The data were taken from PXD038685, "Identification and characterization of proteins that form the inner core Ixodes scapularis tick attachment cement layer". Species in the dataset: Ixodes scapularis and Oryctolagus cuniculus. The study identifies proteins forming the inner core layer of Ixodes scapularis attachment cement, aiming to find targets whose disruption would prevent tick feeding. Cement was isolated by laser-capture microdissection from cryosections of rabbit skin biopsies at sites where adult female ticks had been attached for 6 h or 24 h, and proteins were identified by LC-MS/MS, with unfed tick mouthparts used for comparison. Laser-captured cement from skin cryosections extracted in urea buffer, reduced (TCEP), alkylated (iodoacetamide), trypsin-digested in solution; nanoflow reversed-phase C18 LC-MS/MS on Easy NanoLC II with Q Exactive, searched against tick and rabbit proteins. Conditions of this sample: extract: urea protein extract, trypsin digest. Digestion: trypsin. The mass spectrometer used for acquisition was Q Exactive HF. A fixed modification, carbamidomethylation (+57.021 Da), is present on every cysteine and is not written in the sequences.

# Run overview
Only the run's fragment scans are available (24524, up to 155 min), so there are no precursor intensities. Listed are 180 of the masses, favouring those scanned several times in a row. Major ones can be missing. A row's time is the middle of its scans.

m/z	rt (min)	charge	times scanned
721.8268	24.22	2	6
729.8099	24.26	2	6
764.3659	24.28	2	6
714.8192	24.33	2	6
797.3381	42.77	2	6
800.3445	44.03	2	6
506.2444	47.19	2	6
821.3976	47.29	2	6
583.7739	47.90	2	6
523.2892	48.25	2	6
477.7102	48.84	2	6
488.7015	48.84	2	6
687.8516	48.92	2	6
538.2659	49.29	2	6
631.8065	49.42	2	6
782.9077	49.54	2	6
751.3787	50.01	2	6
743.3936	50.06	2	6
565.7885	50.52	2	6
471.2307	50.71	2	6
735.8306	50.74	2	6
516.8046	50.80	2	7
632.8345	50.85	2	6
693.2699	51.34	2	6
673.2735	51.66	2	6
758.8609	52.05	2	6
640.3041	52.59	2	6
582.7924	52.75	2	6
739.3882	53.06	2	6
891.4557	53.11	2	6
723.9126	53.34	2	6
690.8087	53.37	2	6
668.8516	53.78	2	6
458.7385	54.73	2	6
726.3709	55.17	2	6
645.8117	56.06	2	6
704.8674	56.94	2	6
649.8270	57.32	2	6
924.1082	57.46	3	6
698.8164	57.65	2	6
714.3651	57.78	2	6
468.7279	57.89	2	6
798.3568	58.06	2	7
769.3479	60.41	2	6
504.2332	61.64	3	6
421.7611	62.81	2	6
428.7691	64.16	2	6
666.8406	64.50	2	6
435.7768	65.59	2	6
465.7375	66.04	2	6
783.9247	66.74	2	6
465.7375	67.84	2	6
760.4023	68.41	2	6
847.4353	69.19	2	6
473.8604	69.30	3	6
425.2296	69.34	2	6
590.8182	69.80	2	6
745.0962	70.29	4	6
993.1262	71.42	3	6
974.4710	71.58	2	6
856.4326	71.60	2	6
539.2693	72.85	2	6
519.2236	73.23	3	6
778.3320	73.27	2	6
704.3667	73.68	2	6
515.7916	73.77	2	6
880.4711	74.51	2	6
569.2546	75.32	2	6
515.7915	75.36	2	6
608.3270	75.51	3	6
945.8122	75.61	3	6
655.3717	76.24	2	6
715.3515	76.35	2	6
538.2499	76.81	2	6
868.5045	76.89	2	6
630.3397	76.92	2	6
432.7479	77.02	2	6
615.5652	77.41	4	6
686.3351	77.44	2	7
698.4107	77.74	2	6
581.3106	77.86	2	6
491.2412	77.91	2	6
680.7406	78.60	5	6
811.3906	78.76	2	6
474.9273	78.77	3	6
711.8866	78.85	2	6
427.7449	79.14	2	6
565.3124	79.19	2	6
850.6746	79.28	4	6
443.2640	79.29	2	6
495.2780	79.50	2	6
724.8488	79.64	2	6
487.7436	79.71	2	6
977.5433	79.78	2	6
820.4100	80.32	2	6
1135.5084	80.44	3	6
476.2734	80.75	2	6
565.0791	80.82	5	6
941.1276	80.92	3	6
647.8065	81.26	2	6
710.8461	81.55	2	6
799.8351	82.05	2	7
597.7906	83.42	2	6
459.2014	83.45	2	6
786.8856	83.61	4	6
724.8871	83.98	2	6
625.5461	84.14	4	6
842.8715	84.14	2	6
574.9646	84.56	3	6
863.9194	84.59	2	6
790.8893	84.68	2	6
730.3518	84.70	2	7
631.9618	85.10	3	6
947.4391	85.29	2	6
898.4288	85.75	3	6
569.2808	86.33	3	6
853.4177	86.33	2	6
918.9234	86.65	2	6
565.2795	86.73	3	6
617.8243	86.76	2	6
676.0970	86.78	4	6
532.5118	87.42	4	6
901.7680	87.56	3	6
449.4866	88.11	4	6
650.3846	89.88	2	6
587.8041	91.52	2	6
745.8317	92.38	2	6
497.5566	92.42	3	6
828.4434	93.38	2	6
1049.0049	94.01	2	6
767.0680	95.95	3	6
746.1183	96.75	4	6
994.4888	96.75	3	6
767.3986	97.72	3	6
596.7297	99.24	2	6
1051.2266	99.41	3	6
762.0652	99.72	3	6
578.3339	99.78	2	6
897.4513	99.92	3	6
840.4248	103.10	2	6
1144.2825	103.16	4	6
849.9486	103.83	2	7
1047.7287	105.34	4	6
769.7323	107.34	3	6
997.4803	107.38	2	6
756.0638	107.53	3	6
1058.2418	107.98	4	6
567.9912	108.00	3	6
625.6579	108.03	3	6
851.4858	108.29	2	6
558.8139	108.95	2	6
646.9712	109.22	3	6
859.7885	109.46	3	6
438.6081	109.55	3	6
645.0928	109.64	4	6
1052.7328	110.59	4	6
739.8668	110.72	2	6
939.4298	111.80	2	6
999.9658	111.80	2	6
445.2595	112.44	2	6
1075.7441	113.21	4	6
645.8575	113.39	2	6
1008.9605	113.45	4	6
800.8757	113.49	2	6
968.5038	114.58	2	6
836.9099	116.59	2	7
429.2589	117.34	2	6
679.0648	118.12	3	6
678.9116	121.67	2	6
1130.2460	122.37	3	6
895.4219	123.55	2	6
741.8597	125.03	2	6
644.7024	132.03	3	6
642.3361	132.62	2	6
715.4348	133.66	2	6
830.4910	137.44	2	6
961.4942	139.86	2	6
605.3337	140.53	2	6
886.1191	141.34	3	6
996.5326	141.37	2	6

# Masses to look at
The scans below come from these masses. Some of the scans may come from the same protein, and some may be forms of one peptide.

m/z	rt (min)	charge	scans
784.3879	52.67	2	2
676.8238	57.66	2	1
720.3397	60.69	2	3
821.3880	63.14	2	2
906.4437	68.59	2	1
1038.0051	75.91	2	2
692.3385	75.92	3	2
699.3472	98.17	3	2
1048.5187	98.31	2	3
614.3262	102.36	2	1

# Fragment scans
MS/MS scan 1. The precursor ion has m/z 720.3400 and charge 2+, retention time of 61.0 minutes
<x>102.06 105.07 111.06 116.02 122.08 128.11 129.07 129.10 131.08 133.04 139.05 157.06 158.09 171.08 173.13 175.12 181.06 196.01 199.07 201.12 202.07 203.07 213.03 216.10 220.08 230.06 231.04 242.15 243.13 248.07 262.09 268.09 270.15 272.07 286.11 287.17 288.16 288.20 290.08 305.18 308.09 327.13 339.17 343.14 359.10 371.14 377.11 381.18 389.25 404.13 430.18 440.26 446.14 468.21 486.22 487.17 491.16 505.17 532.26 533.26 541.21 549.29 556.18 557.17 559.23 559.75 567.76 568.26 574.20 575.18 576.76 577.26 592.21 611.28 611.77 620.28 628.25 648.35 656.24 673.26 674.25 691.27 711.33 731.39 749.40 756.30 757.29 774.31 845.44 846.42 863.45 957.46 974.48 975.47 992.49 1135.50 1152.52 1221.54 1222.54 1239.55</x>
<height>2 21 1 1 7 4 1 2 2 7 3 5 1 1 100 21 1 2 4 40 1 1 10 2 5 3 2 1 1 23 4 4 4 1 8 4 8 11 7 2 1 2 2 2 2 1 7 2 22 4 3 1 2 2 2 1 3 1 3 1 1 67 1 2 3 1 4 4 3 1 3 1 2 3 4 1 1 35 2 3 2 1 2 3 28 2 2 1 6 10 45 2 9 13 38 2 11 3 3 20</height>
Assigned peaks: 175.12 y1 | 288.20 y2 | 389.25 y3 | 549.29 y4 | 648.35 y5 | 749.40 y6 | 863.45 y7 | 992.49 y8 | 1152.52 y9 | 576.76 y9++ | 1239.55 y10 | 620.28 y10++ | 201.12 b2 | 288.16 b3 | 691.27 b6 | 158.09 y1-NH3 | 532.26 y4-NH3 | 731.39 y6-H2O | 845.44 y7-H2O | 846.42 y7-NH3 | 974.48 y8-H2O | 975.47 y8-NH3 | 1135.50 y9-NH3 | 567.76 y9-H2O++ | 568.26 y9-NH3++ | 1221.54 y10-H2O | 1222.54 y10-NH3 | 611.28 y10-H2O++ | 611.77 y10-NH3++ | 270.15 b3-H2O | 430.18 b4-H2O | 673.26 b6-H2O | 674.25 b6-NH3 | 774.31 b7-H2O | 173.13 a2 | 711.33 precursor-H2O++ | 216.10 int(NT) | 220.08 int(SC-CO) | 230.06 int(SC-H2O) | 248.07 int(SC) | 262.09 int(CT) | 272.07 int(CE-H2O) | 290.08 int(CE) | 359.10 int(SCE-H2O) | 377.11 int(SCE) | 404.13 int(CEN) | 491.16 int(SCEN) | 505.17 int(CENT) | 102.06 E immonium | 133.04 C(cam) immonium
ID: SLSCENTVCTLR 99%
Source protein: Microplusin preprotein-like (Q4PMP5)

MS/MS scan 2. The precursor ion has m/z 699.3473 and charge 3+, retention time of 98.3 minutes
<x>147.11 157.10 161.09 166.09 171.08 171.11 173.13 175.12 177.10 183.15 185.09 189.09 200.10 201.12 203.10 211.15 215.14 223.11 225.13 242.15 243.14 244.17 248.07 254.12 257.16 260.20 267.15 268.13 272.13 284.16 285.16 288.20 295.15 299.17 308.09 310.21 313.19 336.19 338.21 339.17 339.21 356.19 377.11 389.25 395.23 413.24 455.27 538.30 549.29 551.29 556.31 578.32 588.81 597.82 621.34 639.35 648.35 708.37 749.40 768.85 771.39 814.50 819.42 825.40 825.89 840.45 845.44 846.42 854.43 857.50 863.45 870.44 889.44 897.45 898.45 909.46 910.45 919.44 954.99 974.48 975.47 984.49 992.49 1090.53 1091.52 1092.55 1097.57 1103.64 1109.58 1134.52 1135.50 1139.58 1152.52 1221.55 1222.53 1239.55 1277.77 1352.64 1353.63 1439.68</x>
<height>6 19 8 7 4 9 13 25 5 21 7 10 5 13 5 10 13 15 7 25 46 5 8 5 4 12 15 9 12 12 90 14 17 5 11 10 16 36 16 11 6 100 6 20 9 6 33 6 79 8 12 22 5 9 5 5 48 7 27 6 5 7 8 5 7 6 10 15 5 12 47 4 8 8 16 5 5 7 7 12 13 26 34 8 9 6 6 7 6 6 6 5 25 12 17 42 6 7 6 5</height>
Compared with scan 1, the neutral mass is about 656.35 Da heavier. Shared peaks include that scan's y3, y4, y5, y6, y7, y8, y9 and y10.
Assigned peaks: 175.12 y1 | 288.20 y2 | 389.25 y3 | 549.29 y4 | 648.35 y5 | 749.40 y6 | 863.45 y7 | 992.49 y8 | 1152.52 y9 | 1239.55 y10 | 1352.64 y11 | 1439.68 y12 | 157.10 b1 | 285.16 b2 | 356.19 b3 | 455.27 b4 | 556.31 b5 | 845.44 y7-H2O | 846.42 y7-NH3 | 974.48 y8-H2O | 975.47 y8-NH3 | 1134.52 y9-H2O | 1135.50 y9-NH3 | 1221.55 y10-H2O | 1222.53 y10-NH3 | 268.13 b2-NH3 | 339.17 b3-NH3 | 538.30 b5-H2O | 639.35 b6-H2O | 840.45 b8-NH3 | 257.16 a2 | 161.09 int(TS-CO) | 171.08 int(TS-H2O) | 171.11 int(AV) | 173.13 int(VT-CO) | 185.09 int(TT-H2O) | 189.09 int(TS) | 200.10 int(QA) | 201.12 int(VT) | 203.10 int(TT) | 215.14 int(TL) | 248.07 int(SC) | 299.17 int(QAV) | 377.11 int(SCE)
ID: [Carbamyl]-LQAVTTSLSCENTVCTLR 85% / anything else 15%
Source protein: Microplusin preprotein-like (Q4PMP5)

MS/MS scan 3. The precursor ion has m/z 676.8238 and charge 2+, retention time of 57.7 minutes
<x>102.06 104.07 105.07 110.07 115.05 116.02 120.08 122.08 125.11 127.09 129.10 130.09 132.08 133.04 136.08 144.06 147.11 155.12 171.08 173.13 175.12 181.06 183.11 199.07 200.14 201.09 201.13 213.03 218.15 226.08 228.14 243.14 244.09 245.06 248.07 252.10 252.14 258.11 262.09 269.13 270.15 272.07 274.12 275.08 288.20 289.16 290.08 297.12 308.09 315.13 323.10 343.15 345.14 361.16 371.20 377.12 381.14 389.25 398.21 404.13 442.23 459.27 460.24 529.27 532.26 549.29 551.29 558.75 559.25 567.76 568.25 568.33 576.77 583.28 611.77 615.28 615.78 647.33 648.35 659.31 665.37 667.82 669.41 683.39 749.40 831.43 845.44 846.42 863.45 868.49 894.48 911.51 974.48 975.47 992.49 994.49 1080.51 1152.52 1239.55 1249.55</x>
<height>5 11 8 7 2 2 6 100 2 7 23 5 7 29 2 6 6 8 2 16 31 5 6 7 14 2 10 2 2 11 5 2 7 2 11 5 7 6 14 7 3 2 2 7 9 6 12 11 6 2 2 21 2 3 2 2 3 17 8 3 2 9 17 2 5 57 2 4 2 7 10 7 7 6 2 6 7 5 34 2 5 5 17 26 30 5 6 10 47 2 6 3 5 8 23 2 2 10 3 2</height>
Against scan 1, this peptide measures about 87.03 Da lighter. The peaks in common include scan 1's y4, y5, y6, y7, y8, y9, y9++ and y10. Shifted by that mass: that scan's b3 to 201.13 (b2 here).
Assigned peaks: 175.12 y1 | 288.20 y2 | 389.25 y3 | 549.29 y4 | 648.35 y5 | 749.40 y6 | 863.45 y7 | 992.49 y8 | 1152.52 y9 | 576.77 y9++ | 1239.55 y10 | 201.13 b2 | 361.16 b3 | 845.44 y7-H2O | 846.42 y7-NH3 | 974.48 y8-H2O | 975.47 y8-NH3 | 567.76 y9-H2O++ | 568.25 y9-NH3++ | 611.77 y10-NH3++ | 183.11 b2-H2O | 343.15 b3-H2O | 173.13 a2 | 667.82 precursor-H2O++ | 226.08 int(EN-H2O) | 244.09 int(EN) | 248.07 int(SC) | 262.09 int(CT) | 272.07 int(CE-H2O) | 290.08 int(CE) | 345.14 int(ENT) | 377.12 int(SCE) | 404.13 int(CEN) | 102.06 E immonium | 133.04 C(cam) immonium
ID: LSCENTVCTLR 99%
Source protein: Microplusin preprotein-like (Q4PMP5)

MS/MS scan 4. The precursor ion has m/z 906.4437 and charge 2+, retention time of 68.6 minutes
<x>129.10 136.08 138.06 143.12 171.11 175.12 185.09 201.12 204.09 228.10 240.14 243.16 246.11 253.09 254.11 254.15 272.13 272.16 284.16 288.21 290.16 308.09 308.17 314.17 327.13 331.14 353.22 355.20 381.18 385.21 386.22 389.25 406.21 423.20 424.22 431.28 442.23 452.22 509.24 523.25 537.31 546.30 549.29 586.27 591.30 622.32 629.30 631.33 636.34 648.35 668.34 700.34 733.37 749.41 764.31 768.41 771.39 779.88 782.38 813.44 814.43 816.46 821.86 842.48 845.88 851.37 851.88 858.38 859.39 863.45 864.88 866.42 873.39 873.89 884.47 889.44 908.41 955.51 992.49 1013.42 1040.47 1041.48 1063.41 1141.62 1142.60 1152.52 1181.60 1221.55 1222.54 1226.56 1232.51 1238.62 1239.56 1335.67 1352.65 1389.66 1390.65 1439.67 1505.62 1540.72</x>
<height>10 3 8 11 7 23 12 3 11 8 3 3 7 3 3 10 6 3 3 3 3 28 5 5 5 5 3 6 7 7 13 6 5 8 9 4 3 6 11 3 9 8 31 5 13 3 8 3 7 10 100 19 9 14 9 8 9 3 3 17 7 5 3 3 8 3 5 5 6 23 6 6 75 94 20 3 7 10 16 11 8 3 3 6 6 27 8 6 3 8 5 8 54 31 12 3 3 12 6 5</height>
Relative to scan 1, the neutral mass is about 372.21 Da heavier. Shared peaks include that scan's y2, y3, y4, y5, y7, y8, y9 and y10.
Assigned peaks: 175.12 y1 | 288.21 y2 | 389.25 y3 | 549.29 y4 | 648.35 y5 | 863.45 y7 | 992.49 y8 | 1152.52 y9 | 1239.56 y10 | 1439.67 y12 | 1540.72 y13 | 171.11 b2 | 272.16 b3 | 631.33 y5-NH3 | 1221.55 y10-H2O | 1222.54 y10-NH3 | 254.15 b3-H2O | 355.20 b4-H2O | 442.23 b5-H2O | 143.12 a2
ID: AVTTSLSCENTVCTLR 99%
Source protein: Microplusin preprotein-like (Q4PMP5)

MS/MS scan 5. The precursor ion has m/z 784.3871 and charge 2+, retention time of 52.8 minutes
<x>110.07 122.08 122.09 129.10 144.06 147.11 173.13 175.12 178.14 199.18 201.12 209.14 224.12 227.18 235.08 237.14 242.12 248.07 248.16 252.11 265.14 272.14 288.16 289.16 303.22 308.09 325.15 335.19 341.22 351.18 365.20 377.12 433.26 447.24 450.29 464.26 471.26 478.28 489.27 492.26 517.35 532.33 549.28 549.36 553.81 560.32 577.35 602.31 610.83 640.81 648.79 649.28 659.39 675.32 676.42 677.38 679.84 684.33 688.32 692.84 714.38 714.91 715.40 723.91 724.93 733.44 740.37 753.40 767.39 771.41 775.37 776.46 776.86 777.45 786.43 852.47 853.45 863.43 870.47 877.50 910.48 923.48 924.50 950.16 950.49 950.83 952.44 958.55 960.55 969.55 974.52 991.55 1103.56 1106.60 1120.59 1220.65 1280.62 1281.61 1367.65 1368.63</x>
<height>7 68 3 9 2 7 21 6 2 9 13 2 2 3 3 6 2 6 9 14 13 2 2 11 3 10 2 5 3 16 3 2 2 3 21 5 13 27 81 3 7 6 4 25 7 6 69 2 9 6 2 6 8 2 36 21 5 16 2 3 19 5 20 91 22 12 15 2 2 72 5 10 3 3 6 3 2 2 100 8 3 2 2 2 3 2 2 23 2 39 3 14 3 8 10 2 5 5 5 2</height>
Relative to scan 1, this peptide measures about 128.09 Da heavier. Shared peaks include that scan's b2 and b3. Shifted by that mass: that scan's y1 to 303.22 (y2 here), y3 to 517.35 (y4 here), y4 to 677.38 (y5 here), y6 to 877.50 (y7 here), y7 to 991.55 (y8 here).
Assigned peaks: 147.11 y1 | 303.22 y2 | 517.35 y4 | 677.38 y5 | 877.50 y7 | 991.55 y8 | 1120.59 y9 | 1280.62 y10 | 640.81 y10++ | 1367.65 y11 | 684.33 y11++ | 201.12 b2 | 288.16 b3 | 129.10 y1-H2O | 974.52 y8-NH3 | 1103.56 y9-NH3 | 675.32 y11-H2O++ | 173.13 a2 | 775.37 precursor-H2O++
ID: SLSCENTVCTLRK 90%
Source protein: Microplusin preprotein-like (Q4PMP5)

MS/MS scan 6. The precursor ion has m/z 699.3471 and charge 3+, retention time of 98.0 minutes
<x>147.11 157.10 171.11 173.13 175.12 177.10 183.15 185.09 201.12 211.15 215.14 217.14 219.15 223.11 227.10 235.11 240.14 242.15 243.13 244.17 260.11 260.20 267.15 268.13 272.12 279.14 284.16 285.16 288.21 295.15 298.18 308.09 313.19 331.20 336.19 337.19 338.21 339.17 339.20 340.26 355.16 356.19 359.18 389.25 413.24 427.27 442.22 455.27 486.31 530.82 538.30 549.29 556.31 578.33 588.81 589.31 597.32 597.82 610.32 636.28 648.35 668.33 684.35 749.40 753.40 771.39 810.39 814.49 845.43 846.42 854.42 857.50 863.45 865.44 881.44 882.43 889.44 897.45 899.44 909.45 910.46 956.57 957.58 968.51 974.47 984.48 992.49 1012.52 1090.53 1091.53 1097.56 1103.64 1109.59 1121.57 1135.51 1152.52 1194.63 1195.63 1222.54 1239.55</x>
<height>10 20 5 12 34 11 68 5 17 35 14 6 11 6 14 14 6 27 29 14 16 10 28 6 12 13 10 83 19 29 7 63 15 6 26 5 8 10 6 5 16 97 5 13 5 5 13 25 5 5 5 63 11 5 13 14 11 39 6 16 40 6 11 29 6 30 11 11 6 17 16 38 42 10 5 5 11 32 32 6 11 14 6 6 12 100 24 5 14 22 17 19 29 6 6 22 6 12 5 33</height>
The same precursor as scan 2 and at about the same time. The peaks in common include that scan's y3, y4, y5, y6, y7, y8, y9 and y10.
Assigned peaks: 175.12 y1 | 288.21 y2 | 389.25 y3 | 549.29 y4 | 648.35 y5 | 749.40 y6 | 863.45 y7 | 992.49 y8 | 1152.52 y9 | 1239.55 y10 | 157.10 b1 | 285.16 b2 | 356.19 b3 | 455.27 b4 | 556.31 b5 | 845.43 y7-H2O | 846.42 y7-NH3 | 974.47 y8-H2O | 1135.51 y9-NH3 | 1222.54 y10-NH3 | 267.15 b2-H2O | 268.13 b2-NH3 | 339.17 b3-NH3 | 538.30 b5-H2O | 427.27 a4
ID: [Carbamyl]-LQAVTTSLSCENTVCTLR 90%
Source protein: Microplusin preprotein-like (Q4PMP5)

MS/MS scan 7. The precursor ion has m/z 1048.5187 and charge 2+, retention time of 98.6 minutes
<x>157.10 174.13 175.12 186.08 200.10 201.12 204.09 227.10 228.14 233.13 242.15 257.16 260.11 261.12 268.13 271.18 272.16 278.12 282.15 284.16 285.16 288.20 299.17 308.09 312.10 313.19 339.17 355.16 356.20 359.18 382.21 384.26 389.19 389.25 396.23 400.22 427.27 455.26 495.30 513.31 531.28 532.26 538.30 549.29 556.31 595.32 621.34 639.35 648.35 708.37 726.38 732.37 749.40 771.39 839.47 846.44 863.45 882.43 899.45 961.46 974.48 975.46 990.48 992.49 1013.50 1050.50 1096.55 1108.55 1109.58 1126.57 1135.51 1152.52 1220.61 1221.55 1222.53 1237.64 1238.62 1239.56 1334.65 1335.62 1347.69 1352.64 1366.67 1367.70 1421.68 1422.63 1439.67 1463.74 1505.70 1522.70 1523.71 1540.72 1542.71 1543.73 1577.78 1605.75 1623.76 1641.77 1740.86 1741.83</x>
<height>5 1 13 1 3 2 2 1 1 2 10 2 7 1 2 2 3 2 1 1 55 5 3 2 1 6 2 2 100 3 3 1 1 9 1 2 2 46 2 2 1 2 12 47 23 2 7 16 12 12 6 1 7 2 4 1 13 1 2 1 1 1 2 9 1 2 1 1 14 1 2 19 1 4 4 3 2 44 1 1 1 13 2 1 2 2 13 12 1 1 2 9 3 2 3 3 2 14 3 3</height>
The same neutral mass as scan 2, in a different charge state and at about the same time. Recurring here: scan 2's y5, y6, y7, y8, y9, y10, y11 and y12.
Assigned peaks: 175.12 y1 | 288.20 y2 | 389.25 y3 | 549.29 y4 | 648.35 y5 | 749.40 y6 | 863.45 y7 | 992.49 y8 | 1152.52 y9 | 1239.56 y10 | 1352.64 y11 | 1439.67 y12 | 1540.72 y13 | 1641.77 y14 | 157.10 b1 | 285.16 b2 | 356.20 b3 | 455.26 b4 | 556.31 b5 | 271.18 y2-NH3 | 531.28 y4-H2O | 532.26 y4-NH3 | 732.37 y6-NH3 | 974.48 y8-H2O | 975.46 y8-NH3 | 1221.55 y10-H2O | 1222.53 y10-NH3 | 1335.62 y11-NH3 | 1522.70 y13-H2O | 1623.76 y14-H2O | 961.46 y17-H2O++ | 268.13 b2-NH3 | 339.17 b3-NH3 | 538.30 b5-H2O | 639.35 b6-H2O | 726.38 b7-H2O | 839.47 b8-H2O | 257.16 a2 | 427.27 a4 | 200.10 int(QA) | 201.12 int(VT) | 260.11 int(VC) | 272.16 int(AVT) | 299.17 int(QAV) | 400.22 int(QAVT) | 1523.71 y13-H2O isotope
ID: [Carbamyl]-LQAVTTSLSCENTVCTLR 90%
Source protein: Microplusin preprotein-like (Q4PMP5)

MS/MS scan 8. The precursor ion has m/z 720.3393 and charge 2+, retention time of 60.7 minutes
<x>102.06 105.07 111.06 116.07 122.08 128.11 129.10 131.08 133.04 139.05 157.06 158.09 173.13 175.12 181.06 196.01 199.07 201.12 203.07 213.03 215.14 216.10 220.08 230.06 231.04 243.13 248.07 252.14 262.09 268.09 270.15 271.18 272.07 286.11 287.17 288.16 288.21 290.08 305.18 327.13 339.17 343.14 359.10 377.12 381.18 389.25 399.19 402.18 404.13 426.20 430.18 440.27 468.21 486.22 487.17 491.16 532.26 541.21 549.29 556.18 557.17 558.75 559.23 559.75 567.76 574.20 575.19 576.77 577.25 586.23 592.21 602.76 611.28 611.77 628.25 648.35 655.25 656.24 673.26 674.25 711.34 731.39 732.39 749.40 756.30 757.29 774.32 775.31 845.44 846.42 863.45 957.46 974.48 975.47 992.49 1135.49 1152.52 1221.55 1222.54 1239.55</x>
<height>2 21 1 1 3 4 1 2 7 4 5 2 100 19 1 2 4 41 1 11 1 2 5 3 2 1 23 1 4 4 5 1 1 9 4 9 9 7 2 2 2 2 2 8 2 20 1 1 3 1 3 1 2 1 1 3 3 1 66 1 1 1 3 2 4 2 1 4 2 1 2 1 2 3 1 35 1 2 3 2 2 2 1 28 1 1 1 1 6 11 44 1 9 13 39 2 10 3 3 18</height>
Same precursor as scan 1 and at about the same time. Shared peaks include scan 1's y4, y5, y6, y7, y8, y9, y9++ and y10.
Assigned peaks: 175.12 y1 | 288.21 y2 | 389.25 y3 | 549.29 y4 | 648.35 y5 | 749.40 y6 | 863.45 y7 | 992.49 y8 | 1152.52 y9 | 576.77 y9++ | 1239.55 y10 | 201.12 b2 | 288.16 b3 | 158.09 y1-NH3 | 271.18 y2-NH3 | 731.39 y6-H2O | 845.44 y7-H2O | 846.42 y7-NH3 | 974.48 y8-H2O | 975.47 y8-NH3 | 1135.49 y9-NH3 | 567.76 y9-H2O++ | 1221.55 y10-H2O | 1222.54 y10-NH3 | 611.28 y10-H2O++ | 611.77 y10-NH3++ | 270.15 b3-H2O | 430.18 b4-H2O | 673.26 b6-H2O | 674.25 b6-NH3 | 774.32 b7-H2O | 173.13 a2 | 711.34 precursor-H2O++ | 215.14 int(TL) | 216.10 int(NT) | 220.08 int(SC-CO) | 230.06 int(SC-H2O) | 248.07 int(SC) | 262.09 int(CT) | 272.07 int(CE-H2O) | 290.08 int(CE) | 359.10 int(SCE-H2O) | 377.12 int(SCE) | 404.13 int(CEN) | 491.16 int(SCEN) | 102.06 E immonium | 133.04 C(cam) immonium
ID: SLSCENTVCTLR 99%
Source protein: Microplusin preprotein-like (Q4PMP5)

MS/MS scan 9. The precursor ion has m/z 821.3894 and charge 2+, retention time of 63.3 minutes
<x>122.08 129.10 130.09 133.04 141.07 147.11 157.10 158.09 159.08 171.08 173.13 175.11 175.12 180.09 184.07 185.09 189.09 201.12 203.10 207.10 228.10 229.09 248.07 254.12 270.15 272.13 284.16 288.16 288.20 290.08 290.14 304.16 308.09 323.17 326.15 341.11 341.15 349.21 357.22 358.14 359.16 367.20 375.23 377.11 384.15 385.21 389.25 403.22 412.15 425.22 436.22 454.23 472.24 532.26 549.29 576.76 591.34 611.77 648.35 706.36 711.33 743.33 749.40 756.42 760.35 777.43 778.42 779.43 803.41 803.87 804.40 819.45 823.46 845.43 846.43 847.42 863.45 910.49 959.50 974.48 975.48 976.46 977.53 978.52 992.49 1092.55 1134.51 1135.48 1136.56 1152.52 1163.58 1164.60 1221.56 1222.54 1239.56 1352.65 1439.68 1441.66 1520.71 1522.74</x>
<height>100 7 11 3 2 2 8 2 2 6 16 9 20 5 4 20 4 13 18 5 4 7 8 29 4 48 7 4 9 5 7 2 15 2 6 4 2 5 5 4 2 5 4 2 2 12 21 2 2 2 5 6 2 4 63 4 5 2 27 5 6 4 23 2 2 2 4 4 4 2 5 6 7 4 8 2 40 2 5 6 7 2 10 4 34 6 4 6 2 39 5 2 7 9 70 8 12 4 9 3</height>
Against scan 4, this peptide measures about 170.11 Da lighter. Recurring here: scan 4's y3, y4, y5, y7, y8, y9, y10 and y12.
Assigned peaks: 175.12 y1 | 288.20 y2 | 389.25 y3 | 549.29 y4 | 648.35 y5 | 749.40 y6 | 863.45 y7 | 992.49 y8 | 1152.52 y9 | 576.76 y9++ | 1239.56 y10 | 1352.65 y11 | 1439.68 y12 | 203.10 b2 | 290.14 b3 | 403.22 b4 | 158.09 y1-NH3 | 532.26 y4-NH3 | 845.43 y7-H2O | 846.43 y7-NH3 | 974.48 y8-H2O | 1134.51 y9-H2O | 611.77 y10-NH3++ | 711.33 y12-H2O++ | 185.09 b2-H2O | 272.13 b3-H2O | 385.21 b4-H2O | 472.24 b5-H2O | 175.11 a2 | 375.23 a4 | 171.08 int(TS-H2O) | 173.13 int(SL-CO) | 189.09 int(TS) | 201.12 int(SL) | 248.07 int(SC) | 270.15 int(SLS-H2O) | 288.16 int(SLS) | 290.08 int(CE) | 377.11 int(SCE) | 133.04 C(cam) immonium | 975.48 y8-H2O isotope
ID: TTSLSCENTVCTLR 99%
Source protein: Microplusin preprotein-like (Q4PMP5)

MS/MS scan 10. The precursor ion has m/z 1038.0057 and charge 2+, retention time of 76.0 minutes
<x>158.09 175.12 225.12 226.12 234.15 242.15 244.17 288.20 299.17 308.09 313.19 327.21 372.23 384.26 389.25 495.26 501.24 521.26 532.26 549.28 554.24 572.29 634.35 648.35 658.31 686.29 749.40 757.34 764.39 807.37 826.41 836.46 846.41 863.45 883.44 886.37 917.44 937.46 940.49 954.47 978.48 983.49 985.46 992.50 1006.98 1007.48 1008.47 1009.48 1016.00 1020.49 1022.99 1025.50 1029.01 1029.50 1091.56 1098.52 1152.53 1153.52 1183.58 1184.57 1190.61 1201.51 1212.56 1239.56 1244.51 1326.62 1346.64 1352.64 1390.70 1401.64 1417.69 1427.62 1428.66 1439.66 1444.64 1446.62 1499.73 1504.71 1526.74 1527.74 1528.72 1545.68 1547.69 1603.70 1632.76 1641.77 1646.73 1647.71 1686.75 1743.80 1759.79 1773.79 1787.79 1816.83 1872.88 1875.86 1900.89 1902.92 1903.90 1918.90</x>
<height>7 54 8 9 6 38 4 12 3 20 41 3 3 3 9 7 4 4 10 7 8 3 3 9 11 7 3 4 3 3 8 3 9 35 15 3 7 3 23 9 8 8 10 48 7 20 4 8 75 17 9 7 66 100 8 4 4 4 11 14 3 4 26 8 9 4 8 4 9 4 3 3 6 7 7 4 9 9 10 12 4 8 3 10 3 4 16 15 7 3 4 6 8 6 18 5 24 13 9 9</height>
Assigned peaks: no assignments
ID: unknown

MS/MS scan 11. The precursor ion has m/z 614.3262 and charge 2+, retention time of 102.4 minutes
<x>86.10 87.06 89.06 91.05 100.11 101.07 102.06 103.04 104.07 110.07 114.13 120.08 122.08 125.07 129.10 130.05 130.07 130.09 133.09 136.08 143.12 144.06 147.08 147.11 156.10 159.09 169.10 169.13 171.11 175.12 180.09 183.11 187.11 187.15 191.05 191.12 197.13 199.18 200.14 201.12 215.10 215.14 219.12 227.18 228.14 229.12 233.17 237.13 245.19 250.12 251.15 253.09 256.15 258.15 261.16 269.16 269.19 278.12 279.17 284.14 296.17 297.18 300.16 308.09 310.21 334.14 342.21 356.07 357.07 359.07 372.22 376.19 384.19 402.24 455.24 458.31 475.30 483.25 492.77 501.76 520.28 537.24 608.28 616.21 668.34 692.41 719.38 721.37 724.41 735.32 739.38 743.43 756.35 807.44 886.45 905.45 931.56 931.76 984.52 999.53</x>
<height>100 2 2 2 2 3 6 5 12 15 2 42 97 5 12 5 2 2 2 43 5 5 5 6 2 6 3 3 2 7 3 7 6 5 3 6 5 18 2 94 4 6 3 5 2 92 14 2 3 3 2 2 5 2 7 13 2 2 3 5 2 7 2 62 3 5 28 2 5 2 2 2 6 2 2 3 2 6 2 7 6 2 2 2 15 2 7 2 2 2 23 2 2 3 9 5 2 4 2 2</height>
Assigned peaks: no assignments
ID: not identified

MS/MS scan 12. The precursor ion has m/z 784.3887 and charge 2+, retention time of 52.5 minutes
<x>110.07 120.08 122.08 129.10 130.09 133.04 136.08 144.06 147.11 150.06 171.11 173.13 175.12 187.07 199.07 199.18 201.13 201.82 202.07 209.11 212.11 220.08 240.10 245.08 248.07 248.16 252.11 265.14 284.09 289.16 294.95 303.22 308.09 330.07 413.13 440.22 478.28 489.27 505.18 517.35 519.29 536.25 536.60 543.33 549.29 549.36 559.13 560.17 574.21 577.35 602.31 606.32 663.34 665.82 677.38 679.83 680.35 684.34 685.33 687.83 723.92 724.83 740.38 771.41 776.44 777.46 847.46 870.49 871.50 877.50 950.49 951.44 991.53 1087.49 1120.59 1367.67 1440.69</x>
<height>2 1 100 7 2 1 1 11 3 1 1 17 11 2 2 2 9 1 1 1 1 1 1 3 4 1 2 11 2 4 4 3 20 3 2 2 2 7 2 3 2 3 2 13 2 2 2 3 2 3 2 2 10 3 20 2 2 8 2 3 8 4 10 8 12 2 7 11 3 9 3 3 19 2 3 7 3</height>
Same precursor as scan 5 and at about the same time. The peaks in common include that scan's b2, y1, y2, y4, y5, y7, y9 and y11++.
Assigned peaks: 147.11 y1 | 303.22 y2 | 517.35 y4 | 677.38 y5 | 877.50 y7 | 1120.59 y9 | 684.34 y11++ | 201.13 b2 | 129.10 y1-H2O | 130.09 y1-NH3 | 173.13 a2 | 505.18 int(CENT) | 133.04 C(cam) immonium
ID: SLSCENTVCTLRK 99%
Source protein: Microplusin preprotein-like (Q4PMP5)

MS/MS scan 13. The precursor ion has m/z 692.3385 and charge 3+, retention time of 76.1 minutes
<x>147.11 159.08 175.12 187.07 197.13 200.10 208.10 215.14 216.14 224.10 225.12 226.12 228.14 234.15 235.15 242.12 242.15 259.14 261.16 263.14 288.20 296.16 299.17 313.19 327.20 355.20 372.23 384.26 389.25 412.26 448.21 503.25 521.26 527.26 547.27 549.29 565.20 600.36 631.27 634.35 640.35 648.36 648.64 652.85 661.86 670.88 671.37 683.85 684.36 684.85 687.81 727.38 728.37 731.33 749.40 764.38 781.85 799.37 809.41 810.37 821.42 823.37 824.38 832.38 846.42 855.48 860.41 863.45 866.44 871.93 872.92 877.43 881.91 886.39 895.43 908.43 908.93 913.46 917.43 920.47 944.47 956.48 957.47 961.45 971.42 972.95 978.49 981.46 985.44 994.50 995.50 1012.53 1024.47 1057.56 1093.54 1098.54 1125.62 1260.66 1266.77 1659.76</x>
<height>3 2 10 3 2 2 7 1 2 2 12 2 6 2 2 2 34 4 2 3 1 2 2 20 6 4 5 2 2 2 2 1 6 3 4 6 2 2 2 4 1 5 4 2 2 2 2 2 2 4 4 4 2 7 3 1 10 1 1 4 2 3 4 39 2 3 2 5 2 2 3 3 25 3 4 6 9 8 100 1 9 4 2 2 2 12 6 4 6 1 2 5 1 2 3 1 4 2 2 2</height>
Relative to scan 6, this peptide measures about 21.03 Da lighter. Recurring here: scan 6's y1, y2, y3, y4, y5, y6 and y7.
Assigned peaks: 175.12 y1 | 288.20 y2 | 389.25 y3 | 549.29 y4 | 648.36 y5 | 749.40 y6 | 863.45 y7 | 631.27 y10++ | 687.81 y11++ | 731.33 y12++ | 781.85 y13++ | 832.38 y14++ | 881.91 y15++ | 917.43 y16++ | 981.46 y17++ | 242.15 b2 | 313.19 b3 | 412.26 b4 | 372.23 y3-NH3 | 846.42 y7-NH3 | 823.37 y14-H2O++ | 872.92 y15-H2O++ | 908.43 y16-H2O++ | 908.93 y16-NH3++ | 972.95 y17-NH3++ | 225.12 b2-NH3 | 296.16 b3-NH3 | 684.36 b7-NH3 | 384.26 a4 | 197.13 int(TL-H2O) | 200.10 int(QA) | 215.14 int(TL) | 299.17 int(QAV)
ID: LQAVTTSLSCENTVCTLR + a sodium ion in place of a proton (+21.982 Da) (site open) 90%
Source protein: Microplusin preprotein-like (Q4PMP5)

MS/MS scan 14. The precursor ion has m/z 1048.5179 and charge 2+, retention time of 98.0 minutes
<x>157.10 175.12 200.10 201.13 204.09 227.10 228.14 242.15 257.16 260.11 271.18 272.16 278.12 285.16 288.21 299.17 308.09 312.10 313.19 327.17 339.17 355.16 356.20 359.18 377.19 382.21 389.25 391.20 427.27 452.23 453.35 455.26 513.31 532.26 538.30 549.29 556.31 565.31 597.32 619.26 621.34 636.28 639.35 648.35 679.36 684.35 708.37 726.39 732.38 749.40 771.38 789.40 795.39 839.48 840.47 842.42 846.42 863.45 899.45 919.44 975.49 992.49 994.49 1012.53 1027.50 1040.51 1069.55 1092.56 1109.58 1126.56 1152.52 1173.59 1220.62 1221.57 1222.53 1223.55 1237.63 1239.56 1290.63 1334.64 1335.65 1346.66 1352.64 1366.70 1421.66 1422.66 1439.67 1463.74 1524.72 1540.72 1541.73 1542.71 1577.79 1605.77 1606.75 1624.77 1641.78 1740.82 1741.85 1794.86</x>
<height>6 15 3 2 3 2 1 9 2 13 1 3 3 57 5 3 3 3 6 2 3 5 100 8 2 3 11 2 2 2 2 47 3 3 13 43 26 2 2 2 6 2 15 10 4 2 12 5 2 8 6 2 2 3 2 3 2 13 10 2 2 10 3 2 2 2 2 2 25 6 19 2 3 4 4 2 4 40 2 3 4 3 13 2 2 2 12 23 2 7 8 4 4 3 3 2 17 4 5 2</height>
The same neutral mass as scan 2, at another charge and at about the same time. The peaks in common include scan 2's y5, y6, y7, y8, y9, y10, y11 and y12.
Assigned peaks: 175.12 y1 | 288.21 y2 | 389.25 y3 | 549.29 y4 | 648.35 y5 | 749.40 y6 | 863.45 y7 | 992.49 y8 | 1152.52 y9 | 1239.56 y10 | 1352.64 y11 | 1439.67 y12 | 1540.72 y13 | 1641.78 y14 | 1740.82 y15 | 157.10 b1 | 285.16 b2 | 356.20 b3 | 455.26 b4 | 556.31 b5 | 271.18 y2-NH3 | 532.26 y4-NH3 | 732.38 y6-NH3 | 846.42 y7-NH3 | 1222.53 y10-NH3 | 1334.64 y11-H2O | 1421.66 y12-H2O | 1794.86 y16-NH3 | 339.17 b3-NH3 | 538.30 b5-H2O | 639.35 b6-H2O | 726.39 b7-H2O | 839.48 b8-H2O | 257.16 a2 | 427.27 a4 | 200.10 int(QA) | 201.13 int(VT) | 260.11 int(VC) | 272.16 int(AVT) | 299.17 int(QAV) | 1335.65 y11-H2O isotope | 1422.66 y12-H2O isotope | 1541.73 y13 isotope
ID: [Carbamyl]-LQAVTTSLSCENTVCTLR 90%
Source protein: Microplusin preprotein-like (Q4PMP5)

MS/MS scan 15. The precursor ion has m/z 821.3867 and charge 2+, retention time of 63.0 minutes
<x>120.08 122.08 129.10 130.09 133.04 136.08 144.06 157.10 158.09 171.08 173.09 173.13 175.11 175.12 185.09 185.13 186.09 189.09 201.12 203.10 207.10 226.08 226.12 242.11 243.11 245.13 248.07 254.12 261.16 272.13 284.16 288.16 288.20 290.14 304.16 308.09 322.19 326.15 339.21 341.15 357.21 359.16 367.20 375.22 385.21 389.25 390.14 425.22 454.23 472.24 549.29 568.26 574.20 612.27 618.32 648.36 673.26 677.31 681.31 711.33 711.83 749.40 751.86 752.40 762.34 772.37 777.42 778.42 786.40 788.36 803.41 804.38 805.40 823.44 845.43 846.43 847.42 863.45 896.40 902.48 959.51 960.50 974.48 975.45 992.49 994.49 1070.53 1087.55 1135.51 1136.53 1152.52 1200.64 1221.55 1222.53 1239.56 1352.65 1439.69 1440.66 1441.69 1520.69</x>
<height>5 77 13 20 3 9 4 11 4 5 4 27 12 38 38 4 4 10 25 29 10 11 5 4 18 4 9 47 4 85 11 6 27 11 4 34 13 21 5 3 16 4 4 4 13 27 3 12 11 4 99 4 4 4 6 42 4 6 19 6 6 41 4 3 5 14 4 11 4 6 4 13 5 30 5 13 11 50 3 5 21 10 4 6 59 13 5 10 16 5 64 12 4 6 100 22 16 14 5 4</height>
The same precursor as scan 9 and at about the same time. The peaks in common include that scan's y5, y6, y7, y8, y9, y10, y11 and y12.
Assigned peaks: 175.12 y1 | 288.20 y2 | 389.25 y3 | 549.29 y4 | 648.36 y5 | 749.40 y6 | 863.45 y7 | 992.49 y8 | 1152.52 y9 | 1239.56 y10 | 1352.65 y11 | 1439.69 y12 | 203.10 b2 | 290.14 b3 | 158.09 y1-NH3 | 845.43 y7-H2O | 846.43 y7-NH3 | 974.48 y8-H2O | 1135.51 y9-NH3 | 1221.55 y10-H2O | 1222.53 y10-NH3 | 711.33 y12-H2O++ | 711.83 y12-NH3++ | 762.34 y13-NH3++ | 185.09 b2-H2O | 272.13 b3-H2O | 385.21 b4-H2O | 472.24 b5-H2O | 175.11 a2 | 171.08 int(TS-H2O) | 173.13 int(SL-CO) | 189.09 int(TS) | 201.12 int(SL) | 248.07 int(SC) | 288.16 int(SLS) | 133.04 C(cam) immonium
ID: TTSLSCENTVCTLR 99%
Source protein: Microplusin preprotein-like (Q4PMP5)

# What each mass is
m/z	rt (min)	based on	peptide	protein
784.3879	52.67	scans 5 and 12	SLSCENTVCTLRK	Microplusin preprotein-like (Q4PMP5)
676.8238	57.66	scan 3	LSCENTVCTLR	Microplusin preprotein-like (Q4PMP5)
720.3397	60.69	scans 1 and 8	SLSCENTVCTLR	Microplusin preprotein-like (Q4PMP5)
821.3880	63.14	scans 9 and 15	TTSLSCENTVCTLR	Microplusin preprotein-like (Q4PMP5)
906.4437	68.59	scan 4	AVTTSLSCENTVCTLR	Microplusin preprotein-like (Q4PMP5)
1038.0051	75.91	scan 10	unlabelled	-
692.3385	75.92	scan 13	LQAVTTSLSCENTVCTLR with a sodium ion in place of a proton (+21.982 Da) (unlocalised)	Microplusin preprotein-like (Q4PMP5)
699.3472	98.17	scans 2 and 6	[Carbamyl]-LQAVTTSLSCENTVCTLR	Microplusin preprotein-like (Q4PMP5)
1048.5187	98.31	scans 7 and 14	[Carbamyl]-LQAVTTSLSCENTVCTLR	Microplusin preprotein-like (Q4PMP5)
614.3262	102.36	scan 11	unlabelled	-

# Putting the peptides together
- Scans 1, 2, 3, 4, 5, 6, 7, 8, 9, 12, 13, 14 and 15: 6 peptides of Microplusin preprotein-like (Q4PMP5). These scans cover residues 63-81 of its 124 residues.